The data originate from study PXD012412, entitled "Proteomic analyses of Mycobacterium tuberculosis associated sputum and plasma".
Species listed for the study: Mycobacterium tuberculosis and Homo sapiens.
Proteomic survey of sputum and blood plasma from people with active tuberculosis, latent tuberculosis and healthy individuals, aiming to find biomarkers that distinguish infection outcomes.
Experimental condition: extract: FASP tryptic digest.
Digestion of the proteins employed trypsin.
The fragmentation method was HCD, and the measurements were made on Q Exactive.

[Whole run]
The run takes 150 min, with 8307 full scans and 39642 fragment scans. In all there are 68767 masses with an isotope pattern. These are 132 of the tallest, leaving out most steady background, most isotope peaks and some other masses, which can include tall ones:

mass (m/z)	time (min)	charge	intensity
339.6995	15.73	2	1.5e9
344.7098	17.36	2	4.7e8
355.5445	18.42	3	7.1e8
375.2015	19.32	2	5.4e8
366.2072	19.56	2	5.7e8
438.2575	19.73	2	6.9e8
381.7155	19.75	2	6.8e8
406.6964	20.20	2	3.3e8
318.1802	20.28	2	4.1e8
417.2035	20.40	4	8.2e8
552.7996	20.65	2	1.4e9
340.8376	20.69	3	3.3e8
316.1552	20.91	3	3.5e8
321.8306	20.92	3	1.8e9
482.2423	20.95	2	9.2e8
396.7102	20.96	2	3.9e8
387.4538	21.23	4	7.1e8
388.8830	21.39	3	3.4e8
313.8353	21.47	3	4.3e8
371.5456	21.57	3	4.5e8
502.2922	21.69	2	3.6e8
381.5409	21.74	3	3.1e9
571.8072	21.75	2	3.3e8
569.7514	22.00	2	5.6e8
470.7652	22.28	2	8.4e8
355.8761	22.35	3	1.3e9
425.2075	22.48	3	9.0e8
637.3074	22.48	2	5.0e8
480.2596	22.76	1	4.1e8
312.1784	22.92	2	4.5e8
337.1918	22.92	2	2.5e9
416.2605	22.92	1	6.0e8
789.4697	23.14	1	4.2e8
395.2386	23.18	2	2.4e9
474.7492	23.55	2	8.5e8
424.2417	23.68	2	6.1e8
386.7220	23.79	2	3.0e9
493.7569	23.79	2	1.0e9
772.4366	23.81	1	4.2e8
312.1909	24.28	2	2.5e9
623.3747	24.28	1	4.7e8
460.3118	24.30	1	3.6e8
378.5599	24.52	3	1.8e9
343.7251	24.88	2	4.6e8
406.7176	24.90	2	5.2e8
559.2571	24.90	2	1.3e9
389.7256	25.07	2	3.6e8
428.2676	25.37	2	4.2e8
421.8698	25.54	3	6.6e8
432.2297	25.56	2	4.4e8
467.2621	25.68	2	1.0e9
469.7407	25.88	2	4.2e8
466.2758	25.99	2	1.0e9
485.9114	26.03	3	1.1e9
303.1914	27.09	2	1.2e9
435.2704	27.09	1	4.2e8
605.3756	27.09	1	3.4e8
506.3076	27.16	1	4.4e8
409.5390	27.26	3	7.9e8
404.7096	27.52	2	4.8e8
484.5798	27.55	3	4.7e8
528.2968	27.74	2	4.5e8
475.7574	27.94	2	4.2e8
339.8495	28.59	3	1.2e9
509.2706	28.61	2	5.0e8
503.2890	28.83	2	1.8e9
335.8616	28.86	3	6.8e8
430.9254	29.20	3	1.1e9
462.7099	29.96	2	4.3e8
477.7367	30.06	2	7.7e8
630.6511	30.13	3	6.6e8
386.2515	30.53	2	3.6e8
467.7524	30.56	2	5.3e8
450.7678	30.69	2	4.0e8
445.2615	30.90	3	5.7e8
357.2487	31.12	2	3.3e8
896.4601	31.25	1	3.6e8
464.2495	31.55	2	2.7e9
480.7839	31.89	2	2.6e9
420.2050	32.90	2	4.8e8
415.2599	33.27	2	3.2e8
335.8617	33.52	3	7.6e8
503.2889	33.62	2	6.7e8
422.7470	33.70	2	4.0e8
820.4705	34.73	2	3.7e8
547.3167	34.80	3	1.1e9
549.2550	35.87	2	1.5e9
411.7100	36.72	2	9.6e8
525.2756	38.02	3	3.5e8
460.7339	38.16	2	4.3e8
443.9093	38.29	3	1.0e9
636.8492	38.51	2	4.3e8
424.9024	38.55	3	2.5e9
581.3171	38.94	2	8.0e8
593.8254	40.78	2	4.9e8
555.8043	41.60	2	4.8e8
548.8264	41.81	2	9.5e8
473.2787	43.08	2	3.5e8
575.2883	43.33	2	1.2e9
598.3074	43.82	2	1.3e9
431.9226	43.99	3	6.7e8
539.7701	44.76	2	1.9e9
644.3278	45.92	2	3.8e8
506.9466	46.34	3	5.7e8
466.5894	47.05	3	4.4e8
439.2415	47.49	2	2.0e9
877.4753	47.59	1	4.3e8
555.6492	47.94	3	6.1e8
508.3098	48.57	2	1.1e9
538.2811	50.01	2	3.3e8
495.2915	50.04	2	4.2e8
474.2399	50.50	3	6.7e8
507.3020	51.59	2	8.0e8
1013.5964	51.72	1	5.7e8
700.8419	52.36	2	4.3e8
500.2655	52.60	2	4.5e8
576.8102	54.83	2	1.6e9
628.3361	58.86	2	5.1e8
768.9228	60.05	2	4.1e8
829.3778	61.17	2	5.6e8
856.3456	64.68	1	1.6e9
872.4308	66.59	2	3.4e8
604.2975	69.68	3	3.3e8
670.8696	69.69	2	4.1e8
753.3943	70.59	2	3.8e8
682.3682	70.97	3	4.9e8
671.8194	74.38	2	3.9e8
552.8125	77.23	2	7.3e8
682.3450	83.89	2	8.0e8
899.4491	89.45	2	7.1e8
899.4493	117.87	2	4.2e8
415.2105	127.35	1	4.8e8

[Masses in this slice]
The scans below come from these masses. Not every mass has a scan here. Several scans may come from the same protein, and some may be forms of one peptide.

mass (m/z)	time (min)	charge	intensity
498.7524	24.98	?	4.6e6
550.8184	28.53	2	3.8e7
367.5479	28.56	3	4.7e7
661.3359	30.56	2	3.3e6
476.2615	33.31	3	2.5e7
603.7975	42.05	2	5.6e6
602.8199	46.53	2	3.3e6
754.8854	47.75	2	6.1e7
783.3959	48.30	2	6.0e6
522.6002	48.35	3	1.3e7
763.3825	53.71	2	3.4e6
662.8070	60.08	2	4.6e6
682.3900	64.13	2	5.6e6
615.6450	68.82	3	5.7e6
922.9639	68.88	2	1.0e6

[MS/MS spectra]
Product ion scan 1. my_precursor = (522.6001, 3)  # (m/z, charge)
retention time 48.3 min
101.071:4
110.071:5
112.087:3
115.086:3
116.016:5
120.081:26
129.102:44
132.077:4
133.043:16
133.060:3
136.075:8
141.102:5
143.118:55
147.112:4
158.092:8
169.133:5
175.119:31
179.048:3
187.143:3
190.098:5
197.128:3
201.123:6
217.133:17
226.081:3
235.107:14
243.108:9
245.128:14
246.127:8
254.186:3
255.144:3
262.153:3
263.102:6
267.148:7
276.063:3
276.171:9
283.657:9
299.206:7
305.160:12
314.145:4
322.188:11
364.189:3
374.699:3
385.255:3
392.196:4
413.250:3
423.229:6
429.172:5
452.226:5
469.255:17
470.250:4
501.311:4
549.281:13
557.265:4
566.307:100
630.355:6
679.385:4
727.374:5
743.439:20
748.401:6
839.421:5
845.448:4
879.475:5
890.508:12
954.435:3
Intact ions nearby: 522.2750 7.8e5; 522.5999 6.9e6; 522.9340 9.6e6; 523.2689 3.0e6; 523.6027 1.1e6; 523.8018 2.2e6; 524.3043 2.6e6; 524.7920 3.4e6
Top hit: (cam)-IKNQADC(cam)IPFFR - tentative / IK(cam)NQADC(cam)IPFFR - doubtful
Positional isomers that this scan does not fully resolve.
Source protein: Myeloperoxidase (MPO, P05164), if the peptide is right
Fragment matches (top candidate): y_1 (175.119) | y_2 (322.188) | y_3 (469.255) | y_4 (566.307) | y_4 2+ (283.657) | y_5 (679.385) | y_6 (839.421) | b_2 (299.206) | b_3 (413.250) | b_6 (727.374) | b_6 2+ (364.189) | y_1-NH3 (158.092) | y_2-NH3 (305.160) | y_3-NH3 (452.226) | b_2-H2O 2+ (141.102) | b_4-H2O 2+ (262.153) | a_1 (143.118) | a_3 (385.255) | internal PF-CO (217.133) | internal NQ (243.108) | internal PF (245.128) | internal DC(cam) (276.063) | internal NQA (314.145) | internal PFF (392.196) | internal NQAD (429.172) | imm. Q (101.071) | imm. R-NH3 (112.087) | imm. F (120.081) | imm. C(cam) (133.043)

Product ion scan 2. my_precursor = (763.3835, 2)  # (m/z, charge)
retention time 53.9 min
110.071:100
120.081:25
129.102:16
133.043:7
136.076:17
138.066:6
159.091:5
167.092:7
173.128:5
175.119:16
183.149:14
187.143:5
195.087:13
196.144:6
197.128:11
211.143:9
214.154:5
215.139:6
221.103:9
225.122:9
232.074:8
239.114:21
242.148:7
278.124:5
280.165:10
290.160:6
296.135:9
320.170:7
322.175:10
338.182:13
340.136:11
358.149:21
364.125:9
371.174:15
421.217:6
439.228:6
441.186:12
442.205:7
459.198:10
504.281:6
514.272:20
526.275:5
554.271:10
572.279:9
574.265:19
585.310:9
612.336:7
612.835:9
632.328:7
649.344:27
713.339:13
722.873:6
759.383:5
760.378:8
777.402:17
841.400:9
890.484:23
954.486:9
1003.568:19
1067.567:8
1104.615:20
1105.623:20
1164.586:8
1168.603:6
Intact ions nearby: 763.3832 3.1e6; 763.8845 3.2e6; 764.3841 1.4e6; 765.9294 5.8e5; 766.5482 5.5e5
Top hit: YGHTLIQPFM(ox)FR - confident
Source protein: Myeloperoxidase (MPO, P05164)
Fragment matches: y_1 (175.119) | y_5 (713.339) | y_6 (841.400) | y_7 (954.486) | y_8 (1067.567) | y_9 (1168.603) | b_3 (358.149) | b_4 (459.198) | b_5 (572.279) | y_5-CH4SO (649.344) | y_6-CH4SO (777.402) | y_7-CH4SO (890.484) | y_8-CH4SO (1003.568) | y_9-CH4SO (1104.615) | b_3-H2O (340.136) | b_4-H2O (441.186) | b_5-H2O (554.271) | internal GHT-H2O (278.124) | internal GHT (296.135) | imm. H (110.071) | imm. F (120.081) | imm. Y (136.076) | y_9-CH4SO isotope (1105.623)

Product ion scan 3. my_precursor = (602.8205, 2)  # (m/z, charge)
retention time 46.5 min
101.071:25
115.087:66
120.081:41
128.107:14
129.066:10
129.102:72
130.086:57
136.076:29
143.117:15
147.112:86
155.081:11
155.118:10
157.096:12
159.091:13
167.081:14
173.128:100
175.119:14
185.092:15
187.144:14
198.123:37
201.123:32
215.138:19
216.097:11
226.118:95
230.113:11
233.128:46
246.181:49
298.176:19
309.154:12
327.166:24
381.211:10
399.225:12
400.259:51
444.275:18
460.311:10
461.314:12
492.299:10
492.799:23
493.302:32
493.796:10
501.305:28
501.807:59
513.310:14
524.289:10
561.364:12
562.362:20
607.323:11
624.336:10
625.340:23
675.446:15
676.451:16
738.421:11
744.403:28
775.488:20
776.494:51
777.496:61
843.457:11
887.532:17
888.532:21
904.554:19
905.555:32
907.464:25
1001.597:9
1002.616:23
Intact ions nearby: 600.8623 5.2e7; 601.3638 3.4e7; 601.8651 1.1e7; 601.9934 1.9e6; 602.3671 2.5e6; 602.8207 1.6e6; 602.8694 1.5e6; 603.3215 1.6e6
Top hit: SLPYGWTPGVK - confident
Source protein: Myeloperoxidase (MPO, P05164)
Fragment matches: y_1 (147.112) | y_2 (246.181) | y_4 (400.259) | y_5 (501.305) | y_7 (744.403) | y_8 (907.464) | b_2 (201.123) | b_3 (298.176) | y_1-H2O (129.102) | y_1-NH3 (130.086) | a_2 (173.128) | imm. Y (136.076) | imm. W (159.091)

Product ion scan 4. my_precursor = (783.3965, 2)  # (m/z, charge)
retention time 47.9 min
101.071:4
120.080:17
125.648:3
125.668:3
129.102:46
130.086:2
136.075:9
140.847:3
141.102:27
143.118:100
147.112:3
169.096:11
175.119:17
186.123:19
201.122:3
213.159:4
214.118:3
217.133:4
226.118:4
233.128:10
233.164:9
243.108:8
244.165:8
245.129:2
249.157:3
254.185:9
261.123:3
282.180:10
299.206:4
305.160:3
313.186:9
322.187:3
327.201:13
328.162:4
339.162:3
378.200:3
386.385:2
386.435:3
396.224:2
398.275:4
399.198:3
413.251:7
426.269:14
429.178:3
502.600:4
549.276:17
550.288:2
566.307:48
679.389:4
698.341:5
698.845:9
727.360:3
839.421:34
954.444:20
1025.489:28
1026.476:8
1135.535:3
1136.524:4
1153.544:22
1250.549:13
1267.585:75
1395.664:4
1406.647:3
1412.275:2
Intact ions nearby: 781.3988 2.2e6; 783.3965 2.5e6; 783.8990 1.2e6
Top hit: (cam)-IKNQADC(cam)IPFFR - fairly confident
Source protein: Myeloperoxidase (MPO, P05164)
Fragment matches: y_1 (175.119) | y_2 (322.187) | y_4 (566.307) | y_5 (679.389) | y_6 (839.421) | y_7 (954.444) | y_8 (1025.489) | y_9 (1153.544) | y_10 (1267.585) | y_11 (1395.664) | y_11 2+ (698.341) | b_2 (299.206) | b_3 (413.251) | b_6 (727.360) | b_9 2+ (549.276) | y_2-NH3 (305.160) | y_9-H2O (1135.535) | y_9-NH3 (1136.524) | y_10-NH3 (1250.549) | b_2-NH3 (282.180) | b_3-NH3 (396.224) | a_1 (143.118) | internal PF-CO (217.133) | internal NQ (243.108) | internal PF (245.129) | imm. Q (101.071) | imm. F (120.080)

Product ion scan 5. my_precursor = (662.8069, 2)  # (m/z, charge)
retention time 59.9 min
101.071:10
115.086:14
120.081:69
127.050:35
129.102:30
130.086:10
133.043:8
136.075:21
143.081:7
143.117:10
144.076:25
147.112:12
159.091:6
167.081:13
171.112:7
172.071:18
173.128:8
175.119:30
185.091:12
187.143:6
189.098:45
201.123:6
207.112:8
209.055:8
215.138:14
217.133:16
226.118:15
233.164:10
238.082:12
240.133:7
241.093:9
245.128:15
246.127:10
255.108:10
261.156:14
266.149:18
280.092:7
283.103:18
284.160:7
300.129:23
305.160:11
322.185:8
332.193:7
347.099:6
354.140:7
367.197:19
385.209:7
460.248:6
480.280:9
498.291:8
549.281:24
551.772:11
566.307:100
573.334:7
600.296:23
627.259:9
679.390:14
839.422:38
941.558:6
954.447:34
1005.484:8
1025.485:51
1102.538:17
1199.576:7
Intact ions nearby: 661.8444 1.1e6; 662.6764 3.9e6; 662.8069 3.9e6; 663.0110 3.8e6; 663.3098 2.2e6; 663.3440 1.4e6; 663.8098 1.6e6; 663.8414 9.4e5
Relative to scan 4, the neutral mass is about 241.18 Da lighter. Recurring here: that scan's y_1, y_2, y_4, y_5, y_6, y_7 and y_8. Moved by the same mass: that scan's b_3 to 172.071 (b_1 here).
Top hit: (cam)-NQADC(cam)IPFFR - fairly confident
Source protein: Myeloperoxidase (MPO, P05164)
Fragment matches: y_1 (175.119) | y_2 (322.185) | y_4 (566.307) | y_5 (679.390) | y_6 (839.422) | y_7 (954.447) | y_8 (1025.485) | b_1 (172.071) | b_2 (300.129) | y_2-NH3 (305.160) | y_4-NH3 (549.281) | b_2-NH3 (283.103) | b_3-NH3 (354.140) | a_1 (144.076) | internal PF-CO (217.133) | internal PF (245.128) | internal ADC(cam) (347.099) | imm. Q (101.071) | imm. F (120.081) | imm. C(cam) (133.043)

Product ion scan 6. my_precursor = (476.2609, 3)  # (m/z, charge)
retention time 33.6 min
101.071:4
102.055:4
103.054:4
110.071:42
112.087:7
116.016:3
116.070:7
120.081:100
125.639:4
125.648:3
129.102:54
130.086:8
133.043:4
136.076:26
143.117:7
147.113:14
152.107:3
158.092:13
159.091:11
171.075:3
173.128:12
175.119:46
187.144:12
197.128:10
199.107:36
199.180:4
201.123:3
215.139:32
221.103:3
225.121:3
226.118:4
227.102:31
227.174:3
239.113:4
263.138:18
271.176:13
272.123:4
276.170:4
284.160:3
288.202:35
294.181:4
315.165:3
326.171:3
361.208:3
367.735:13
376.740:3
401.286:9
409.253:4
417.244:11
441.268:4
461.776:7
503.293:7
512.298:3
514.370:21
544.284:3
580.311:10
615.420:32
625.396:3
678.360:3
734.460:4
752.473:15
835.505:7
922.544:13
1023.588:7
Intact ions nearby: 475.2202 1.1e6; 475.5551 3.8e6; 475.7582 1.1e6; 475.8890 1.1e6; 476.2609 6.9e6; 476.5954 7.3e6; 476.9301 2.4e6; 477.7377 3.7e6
Top hit: PELTSM(ox)HTLLLR - confident
Source protein: Myeloperoxidase (MPO, P05164)
Fragment matches: y_1 (175.119) | y_2 (288.202) | y_3 (401.286) | y_4 (514.370) | y_5 (615.420) | y_6 (752.473) | y_6 2+ (376.740) | b_2 (227.102) | y_1-NH3 (158.092) | y_2-NH3 (271.176) | y_6-H2O (734.460) | y_6-H2O 2+ (367.735) | y_8-CH4SO (922.544) | y_9-CH4SO (1023.588) | a_2 (199.107) | imm. E (102.055) | imm. H (110.071) | imm. R-NH3 (112.087)

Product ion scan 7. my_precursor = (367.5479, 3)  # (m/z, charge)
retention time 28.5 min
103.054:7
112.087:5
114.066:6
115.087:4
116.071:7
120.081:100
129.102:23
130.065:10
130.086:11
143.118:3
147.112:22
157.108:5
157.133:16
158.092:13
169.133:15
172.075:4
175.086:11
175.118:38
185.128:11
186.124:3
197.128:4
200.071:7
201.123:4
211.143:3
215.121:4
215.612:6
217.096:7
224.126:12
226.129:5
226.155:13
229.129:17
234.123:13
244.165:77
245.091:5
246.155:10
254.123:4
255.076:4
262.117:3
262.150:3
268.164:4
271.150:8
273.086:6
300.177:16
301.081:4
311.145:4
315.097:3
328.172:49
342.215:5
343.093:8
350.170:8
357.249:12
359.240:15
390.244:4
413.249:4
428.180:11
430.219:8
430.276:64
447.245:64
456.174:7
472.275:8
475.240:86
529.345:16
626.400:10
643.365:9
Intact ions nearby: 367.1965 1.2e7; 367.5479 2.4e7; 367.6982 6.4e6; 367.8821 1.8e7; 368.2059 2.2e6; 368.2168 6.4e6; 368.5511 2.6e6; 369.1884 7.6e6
Top hit: RNGFPVALAR - confident
Source protein: Myeloperoxidase (MPO, P05164)
Fragment matches: y_1 (175.118) | y_2 (246.155) | y_3 (359.240) | y_4 (430.276) | y_5 (529.345) | y_6 (626.400) | b_2 (271.150) | b_3 (328.172) | b_4 (475.240) | y_1-H2O (157.108) | y_1-NH3 (158.092) | y_2-NH3 (229.129) | y_3-NH3 (342.215) | y_4-NH3 (413.249) | b_2-NH3 (254.123) | b_3-NH3 (311.145) | a_3 (300.177) | a_4 (447.245) | internal AL-CO (157.133) | internal PV-CO (169.133) | internal AL (185.128) | internal PV (197.128) | internal PVA (268.164) | imm. R-NH3 (112.087) | imm. F (120.081)

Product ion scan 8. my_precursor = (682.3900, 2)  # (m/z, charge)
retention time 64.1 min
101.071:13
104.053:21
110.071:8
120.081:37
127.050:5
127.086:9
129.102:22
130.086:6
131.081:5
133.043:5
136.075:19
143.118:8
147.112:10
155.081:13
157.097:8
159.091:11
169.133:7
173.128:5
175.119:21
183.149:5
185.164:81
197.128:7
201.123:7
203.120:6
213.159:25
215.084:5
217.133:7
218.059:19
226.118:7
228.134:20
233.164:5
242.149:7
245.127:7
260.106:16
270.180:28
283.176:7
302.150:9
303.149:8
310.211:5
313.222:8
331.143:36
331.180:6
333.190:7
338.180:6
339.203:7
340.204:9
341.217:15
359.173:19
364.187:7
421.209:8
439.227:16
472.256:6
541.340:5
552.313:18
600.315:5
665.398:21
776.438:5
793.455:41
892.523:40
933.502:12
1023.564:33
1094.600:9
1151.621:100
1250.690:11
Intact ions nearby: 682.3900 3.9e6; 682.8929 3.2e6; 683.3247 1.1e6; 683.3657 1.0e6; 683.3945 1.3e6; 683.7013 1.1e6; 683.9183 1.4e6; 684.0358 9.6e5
Top hit: IVGAMVQIITYR - confident
Source protein: Myeloperoxidase (MPO, P05164)
Fragment matches: y_1 (175.119) | y_2 (338.180) | y_3 (439.227) | y_4 (552.313) | y_5 (665.398) | y_6 (793.455) | y_7 (892.523) | y_8 (1023.564) | y_9 (1094.600) | y_10 (1151.621) | y_11 (1250.690) | b_2 (213.159) | b_3 (270.180) | b_4 (341.217) | b_5 (472.256) | a_2 (185.164) | a_4 (313.222) | internal VG-CO (129.102) | internal VG (157.097) | internal VQ (228.134) | internal QI (242.149) | internal GAM (260.106) | internal MVQ (359.173) | imm. Q (101.071) | imm. M (104.053) | imm. Y (136.075)

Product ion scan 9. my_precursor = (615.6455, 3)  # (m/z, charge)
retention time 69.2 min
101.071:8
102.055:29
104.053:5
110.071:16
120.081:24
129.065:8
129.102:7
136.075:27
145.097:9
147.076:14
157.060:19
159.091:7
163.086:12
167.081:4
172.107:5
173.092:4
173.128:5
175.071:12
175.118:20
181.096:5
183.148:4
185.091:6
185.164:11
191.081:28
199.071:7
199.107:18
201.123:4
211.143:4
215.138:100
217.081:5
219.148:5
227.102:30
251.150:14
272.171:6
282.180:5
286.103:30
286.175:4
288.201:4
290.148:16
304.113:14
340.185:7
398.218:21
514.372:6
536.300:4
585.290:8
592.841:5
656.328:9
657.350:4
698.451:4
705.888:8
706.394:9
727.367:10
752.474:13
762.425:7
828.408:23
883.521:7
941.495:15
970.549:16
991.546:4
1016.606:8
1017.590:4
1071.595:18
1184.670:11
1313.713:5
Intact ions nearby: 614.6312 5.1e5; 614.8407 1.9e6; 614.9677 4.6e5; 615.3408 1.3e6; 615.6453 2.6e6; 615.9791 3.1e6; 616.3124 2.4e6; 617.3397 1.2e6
Against scan 6, this peptide measures about 418.15 Da heavier. Shared peaks include scan 6's y_1, y_2, y_4 and y_6.
Top hit: SSEMPELTSMHTLLLR - confident
Source protein: Myeloperoxidase (MPO, P05164)
Fragment matches: y_1 (175.118) | y_2 (288.201) | y_4 (514.372) | y_6 (752.474) | y_7 (883.521) | y_8 (970.549) | y_9 (1071.595) | y_9 2+ (536.300) | y_10 (1184.670) | y_10 2+ (592.841) | y_11 (1313.713) | y_12 2+ (705.888) | b_2 (175.071) | b_3 (304.113) | b_2-H2O (157.060) | b_3-H2O (286.103) | a_2 (147.076) | internal PEL (340.185) | imm. E (102.055) | imm. M (104.053) | imm. H (110.071) | y_12 2+ isotope (706.394)

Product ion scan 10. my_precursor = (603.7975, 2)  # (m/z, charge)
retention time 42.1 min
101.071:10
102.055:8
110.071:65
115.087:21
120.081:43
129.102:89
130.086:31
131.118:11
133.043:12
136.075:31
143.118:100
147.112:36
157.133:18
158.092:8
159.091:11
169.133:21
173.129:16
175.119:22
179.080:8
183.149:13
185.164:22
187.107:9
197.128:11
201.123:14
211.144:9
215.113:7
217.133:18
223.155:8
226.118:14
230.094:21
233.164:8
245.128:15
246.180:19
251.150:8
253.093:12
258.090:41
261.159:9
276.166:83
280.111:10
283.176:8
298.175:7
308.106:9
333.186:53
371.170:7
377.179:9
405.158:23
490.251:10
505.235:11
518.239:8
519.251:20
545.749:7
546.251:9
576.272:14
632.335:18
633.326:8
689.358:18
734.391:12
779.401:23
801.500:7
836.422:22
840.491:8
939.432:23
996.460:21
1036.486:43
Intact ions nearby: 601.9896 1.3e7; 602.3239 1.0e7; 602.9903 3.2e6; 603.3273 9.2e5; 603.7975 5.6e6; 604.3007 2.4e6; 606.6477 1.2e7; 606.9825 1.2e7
Top hit: IPC(cam)FLAGD(cam)TR - leaning / (cam)-IPC(cam)FLAGDTR - doubtful
Positional isomers that this scan does not fully resolve.
Source protein: Myeloperoxidase (MPO, P05164) (or a close relative), if the peptide is right
Fragment matches (top candidate): y_1 (175.119) | y_2 (276.166) | y_4 (505.235) | y_5 (576.272) | y_6 (689.358) | y_7 (836.422) | y_8 (996.460) | b_2 (211.144) | b_3 (371.170) | b_4 (518.239) | y_1-NH3 (158.092) | a_2 (183.149) | a_4 (490.251) | internal PC(cam)F (405.158) | imm. F (120.081) | imm. C(cam) (133.043)

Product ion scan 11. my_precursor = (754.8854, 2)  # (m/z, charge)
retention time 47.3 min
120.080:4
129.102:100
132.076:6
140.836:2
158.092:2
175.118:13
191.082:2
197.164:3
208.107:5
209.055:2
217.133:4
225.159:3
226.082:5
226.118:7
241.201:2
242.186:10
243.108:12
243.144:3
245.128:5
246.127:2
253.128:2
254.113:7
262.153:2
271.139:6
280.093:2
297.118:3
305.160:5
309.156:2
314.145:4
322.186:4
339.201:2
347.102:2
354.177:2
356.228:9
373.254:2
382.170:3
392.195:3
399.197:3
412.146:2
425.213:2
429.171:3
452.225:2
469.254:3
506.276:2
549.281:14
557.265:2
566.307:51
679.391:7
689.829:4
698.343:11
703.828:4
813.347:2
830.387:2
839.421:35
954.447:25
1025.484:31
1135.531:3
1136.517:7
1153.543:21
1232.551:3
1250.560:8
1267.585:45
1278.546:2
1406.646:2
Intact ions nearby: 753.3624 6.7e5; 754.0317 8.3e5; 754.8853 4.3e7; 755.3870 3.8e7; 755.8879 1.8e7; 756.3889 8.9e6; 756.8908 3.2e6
Relative to scan 4, this peptide measures about 57.02 Da lighter. The peaks in common include scan 4's y_4, y_5, y_6, y_7, y_8, y_9, y_10 and y_11 2+. Moved by the same mass: scan 4's b_2 to 242.186, b_3 to 356.228.
Top hit: IKNQADC(cam)IPFFR - confident
Source protein: Myeloperoxidase (MPO, P05164)
Fragment matches: y_1 (175.118) | y_2 (322.186) | y_3 (469.254) | y_4 (566.307) | y_5 (679.391) | y_6 (839.421) | y_7 (954.447) | y_8 (1025.484) | y_9 (1153.543) | y_10 (1267.585) | y_11 2+ (698.343) | b_2 (242.186) | b_3 (356.228) | b_7 (830.387) | y_1-NH3 (158.092) | y_2-NH3 (305.160) | y_3-NH3 (452.225) | y_4-NH3 (549.281) | y_9-H2O (1135.531) | y_9-NH3 (1136.517) | y_10-NH3 (1250.560) | y_11-NH3 2+ (689.829) | b_2-NH3 (225.159) | b_3-NH3 (339.201) | b_7-NH3 (813.347) | internal PF-CO (217.133) | internal NQ (243.108) | internal KN (243.144) | internal PF (245.128) | internal NQA (314.145) | internal ADC(cam) (347.102) | internal PFF (392.195) | internal NQAD (429.171) | imm. F (120.080)

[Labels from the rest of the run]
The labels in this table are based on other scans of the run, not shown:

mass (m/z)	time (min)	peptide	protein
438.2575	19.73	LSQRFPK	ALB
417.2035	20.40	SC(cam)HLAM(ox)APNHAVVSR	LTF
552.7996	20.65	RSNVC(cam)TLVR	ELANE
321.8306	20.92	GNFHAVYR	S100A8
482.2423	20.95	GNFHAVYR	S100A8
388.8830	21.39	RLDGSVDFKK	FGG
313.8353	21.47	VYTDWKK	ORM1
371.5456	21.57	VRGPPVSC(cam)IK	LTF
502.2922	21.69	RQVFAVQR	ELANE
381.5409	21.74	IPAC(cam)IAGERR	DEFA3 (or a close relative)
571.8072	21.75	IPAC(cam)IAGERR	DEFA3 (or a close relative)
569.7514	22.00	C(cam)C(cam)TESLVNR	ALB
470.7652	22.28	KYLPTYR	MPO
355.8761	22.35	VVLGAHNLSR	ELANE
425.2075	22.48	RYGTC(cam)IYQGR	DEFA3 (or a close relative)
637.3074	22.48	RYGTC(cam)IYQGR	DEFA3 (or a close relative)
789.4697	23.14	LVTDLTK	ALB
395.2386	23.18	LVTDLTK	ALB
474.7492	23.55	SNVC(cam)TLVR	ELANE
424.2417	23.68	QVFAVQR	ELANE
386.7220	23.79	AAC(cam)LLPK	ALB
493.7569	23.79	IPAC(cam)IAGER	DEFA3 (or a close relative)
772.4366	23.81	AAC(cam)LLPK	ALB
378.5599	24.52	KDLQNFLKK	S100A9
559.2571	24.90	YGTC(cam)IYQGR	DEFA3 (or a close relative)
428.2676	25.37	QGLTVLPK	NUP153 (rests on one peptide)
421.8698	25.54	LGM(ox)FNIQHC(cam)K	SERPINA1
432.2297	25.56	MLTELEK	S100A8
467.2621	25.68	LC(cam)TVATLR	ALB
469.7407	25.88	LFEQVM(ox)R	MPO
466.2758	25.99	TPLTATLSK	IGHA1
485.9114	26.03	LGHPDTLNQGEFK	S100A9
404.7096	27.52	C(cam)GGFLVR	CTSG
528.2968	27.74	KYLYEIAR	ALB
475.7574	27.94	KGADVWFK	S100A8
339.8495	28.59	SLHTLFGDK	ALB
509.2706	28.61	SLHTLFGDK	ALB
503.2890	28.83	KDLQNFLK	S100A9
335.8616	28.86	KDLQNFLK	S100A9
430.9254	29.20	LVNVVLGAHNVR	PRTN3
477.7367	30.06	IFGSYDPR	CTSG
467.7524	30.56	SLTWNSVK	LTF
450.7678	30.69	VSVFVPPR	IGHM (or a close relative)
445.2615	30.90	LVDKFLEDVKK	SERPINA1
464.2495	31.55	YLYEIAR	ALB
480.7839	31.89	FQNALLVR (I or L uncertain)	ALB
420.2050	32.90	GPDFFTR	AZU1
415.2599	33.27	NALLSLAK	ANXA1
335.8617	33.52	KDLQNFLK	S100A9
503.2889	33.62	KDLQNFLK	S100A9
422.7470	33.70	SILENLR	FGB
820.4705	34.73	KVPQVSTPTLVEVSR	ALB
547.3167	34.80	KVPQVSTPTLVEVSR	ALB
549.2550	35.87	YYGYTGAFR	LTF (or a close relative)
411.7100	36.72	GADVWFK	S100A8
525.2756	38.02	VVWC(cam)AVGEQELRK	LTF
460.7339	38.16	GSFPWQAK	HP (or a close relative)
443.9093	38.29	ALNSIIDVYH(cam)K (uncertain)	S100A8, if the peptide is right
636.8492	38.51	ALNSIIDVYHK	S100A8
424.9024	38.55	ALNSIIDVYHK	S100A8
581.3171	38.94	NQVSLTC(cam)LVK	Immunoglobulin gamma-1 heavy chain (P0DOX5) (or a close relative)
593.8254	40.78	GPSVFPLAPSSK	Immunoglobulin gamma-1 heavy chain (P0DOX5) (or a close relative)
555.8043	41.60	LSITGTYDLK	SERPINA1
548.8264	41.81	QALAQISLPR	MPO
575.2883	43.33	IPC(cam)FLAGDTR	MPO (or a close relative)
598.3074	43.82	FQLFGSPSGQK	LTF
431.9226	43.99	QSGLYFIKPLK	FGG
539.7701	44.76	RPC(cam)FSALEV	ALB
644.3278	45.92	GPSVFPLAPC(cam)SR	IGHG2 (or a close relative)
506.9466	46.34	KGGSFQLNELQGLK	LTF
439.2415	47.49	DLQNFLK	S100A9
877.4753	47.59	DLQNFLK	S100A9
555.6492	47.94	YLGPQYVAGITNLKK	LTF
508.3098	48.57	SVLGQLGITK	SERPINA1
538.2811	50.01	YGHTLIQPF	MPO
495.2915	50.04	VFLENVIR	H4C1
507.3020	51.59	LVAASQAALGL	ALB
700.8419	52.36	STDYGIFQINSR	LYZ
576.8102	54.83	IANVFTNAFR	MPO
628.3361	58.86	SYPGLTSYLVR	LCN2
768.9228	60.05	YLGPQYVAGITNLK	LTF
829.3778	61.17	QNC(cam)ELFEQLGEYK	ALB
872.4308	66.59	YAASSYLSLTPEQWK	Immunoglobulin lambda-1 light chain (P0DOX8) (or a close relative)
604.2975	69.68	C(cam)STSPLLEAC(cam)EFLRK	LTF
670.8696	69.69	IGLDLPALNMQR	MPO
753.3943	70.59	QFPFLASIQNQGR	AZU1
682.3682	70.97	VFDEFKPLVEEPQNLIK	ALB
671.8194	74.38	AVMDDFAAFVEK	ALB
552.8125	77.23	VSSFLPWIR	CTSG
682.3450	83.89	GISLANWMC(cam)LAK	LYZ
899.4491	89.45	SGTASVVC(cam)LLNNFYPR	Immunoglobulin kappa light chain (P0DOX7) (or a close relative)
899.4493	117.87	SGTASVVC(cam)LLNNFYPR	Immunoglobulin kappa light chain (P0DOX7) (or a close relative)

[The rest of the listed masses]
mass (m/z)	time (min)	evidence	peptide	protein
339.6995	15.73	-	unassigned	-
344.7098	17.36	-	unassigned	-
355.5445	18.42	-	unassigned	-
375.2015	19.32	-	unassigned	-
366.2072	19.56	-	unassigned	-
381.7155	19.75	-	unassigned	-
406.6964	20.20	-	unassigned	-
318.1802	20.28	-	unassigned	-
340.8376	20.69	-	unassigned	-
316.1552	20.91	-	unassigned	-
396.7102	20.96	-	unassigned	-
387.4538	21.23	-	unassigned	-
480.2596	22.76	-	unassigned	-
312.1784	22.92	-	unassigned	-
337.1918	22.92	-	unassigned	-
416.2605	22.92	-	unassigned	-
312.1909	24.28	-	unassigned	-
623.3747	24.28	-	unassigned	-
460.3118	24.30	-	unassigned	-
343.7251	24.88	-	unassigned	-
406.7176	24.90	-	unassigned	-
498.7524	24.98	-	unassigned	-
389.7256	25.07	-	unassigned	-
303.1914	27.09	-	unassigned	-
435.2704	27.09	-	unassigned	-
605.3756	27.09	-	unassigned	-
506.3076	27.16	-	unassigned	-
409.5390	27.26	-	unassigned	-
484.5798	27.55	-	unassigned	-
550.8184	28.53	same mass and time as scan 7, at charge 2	RNGFPVALAR	MPO
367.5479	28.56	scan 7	RNGFPVALAR	MPO
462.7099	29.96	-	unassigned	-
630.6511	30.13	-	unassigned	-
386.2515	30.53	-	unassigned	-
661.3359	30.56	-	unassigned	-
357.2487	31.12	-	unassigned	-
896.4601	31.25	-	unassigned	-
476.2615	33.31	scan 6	PELTSM(ox)HTLLLR	MPO
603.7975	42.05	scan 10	IPC(cam)FLAGD(cam)TR (uncertain)	MPO (or a close relative), if the peptide is right
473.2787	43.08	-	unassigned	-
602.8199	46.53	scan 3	SLPYGWTPGVK	MPO
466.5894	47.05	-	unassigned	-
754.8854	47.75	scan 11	IKNQADC(cam)IPFFR	MPO
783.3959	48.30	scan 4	(cam)-IKNQADC(cam)IPFFR	MPO
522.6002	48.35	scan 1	(cam)-IKNQADC(cam)IPFFR (uncertain)	MPO, if the peptide is right
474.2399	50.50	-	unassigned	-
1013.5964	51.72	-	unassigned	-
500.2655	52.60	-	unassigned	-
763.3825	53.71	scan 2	YGHTLIQPFM(ox)FR	MPO
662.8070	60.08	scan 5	(cam)-NQADC(cam)IPFFR	MPO
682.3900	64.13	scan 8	IVGAMVQIITYR	MPO
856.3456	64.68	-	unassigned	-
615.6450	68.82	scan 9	SSEMPELTSMHTLLLR	MPO
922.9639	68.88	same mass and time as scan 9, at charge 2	SSEMPELTSMHTLLLR	MPO
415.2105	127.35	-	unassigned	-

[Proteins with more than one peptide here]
- Scans 2, 3, 4, 5, 6, 7, 8, 9 and 11: 8 peptides of Myeloperoxidase (MPO, P05164). These scans cover residues 208-228, 303-314, 406-421, 449-460 and 500-511 of its 745 residues. Scans 1 and 10 may belong here too.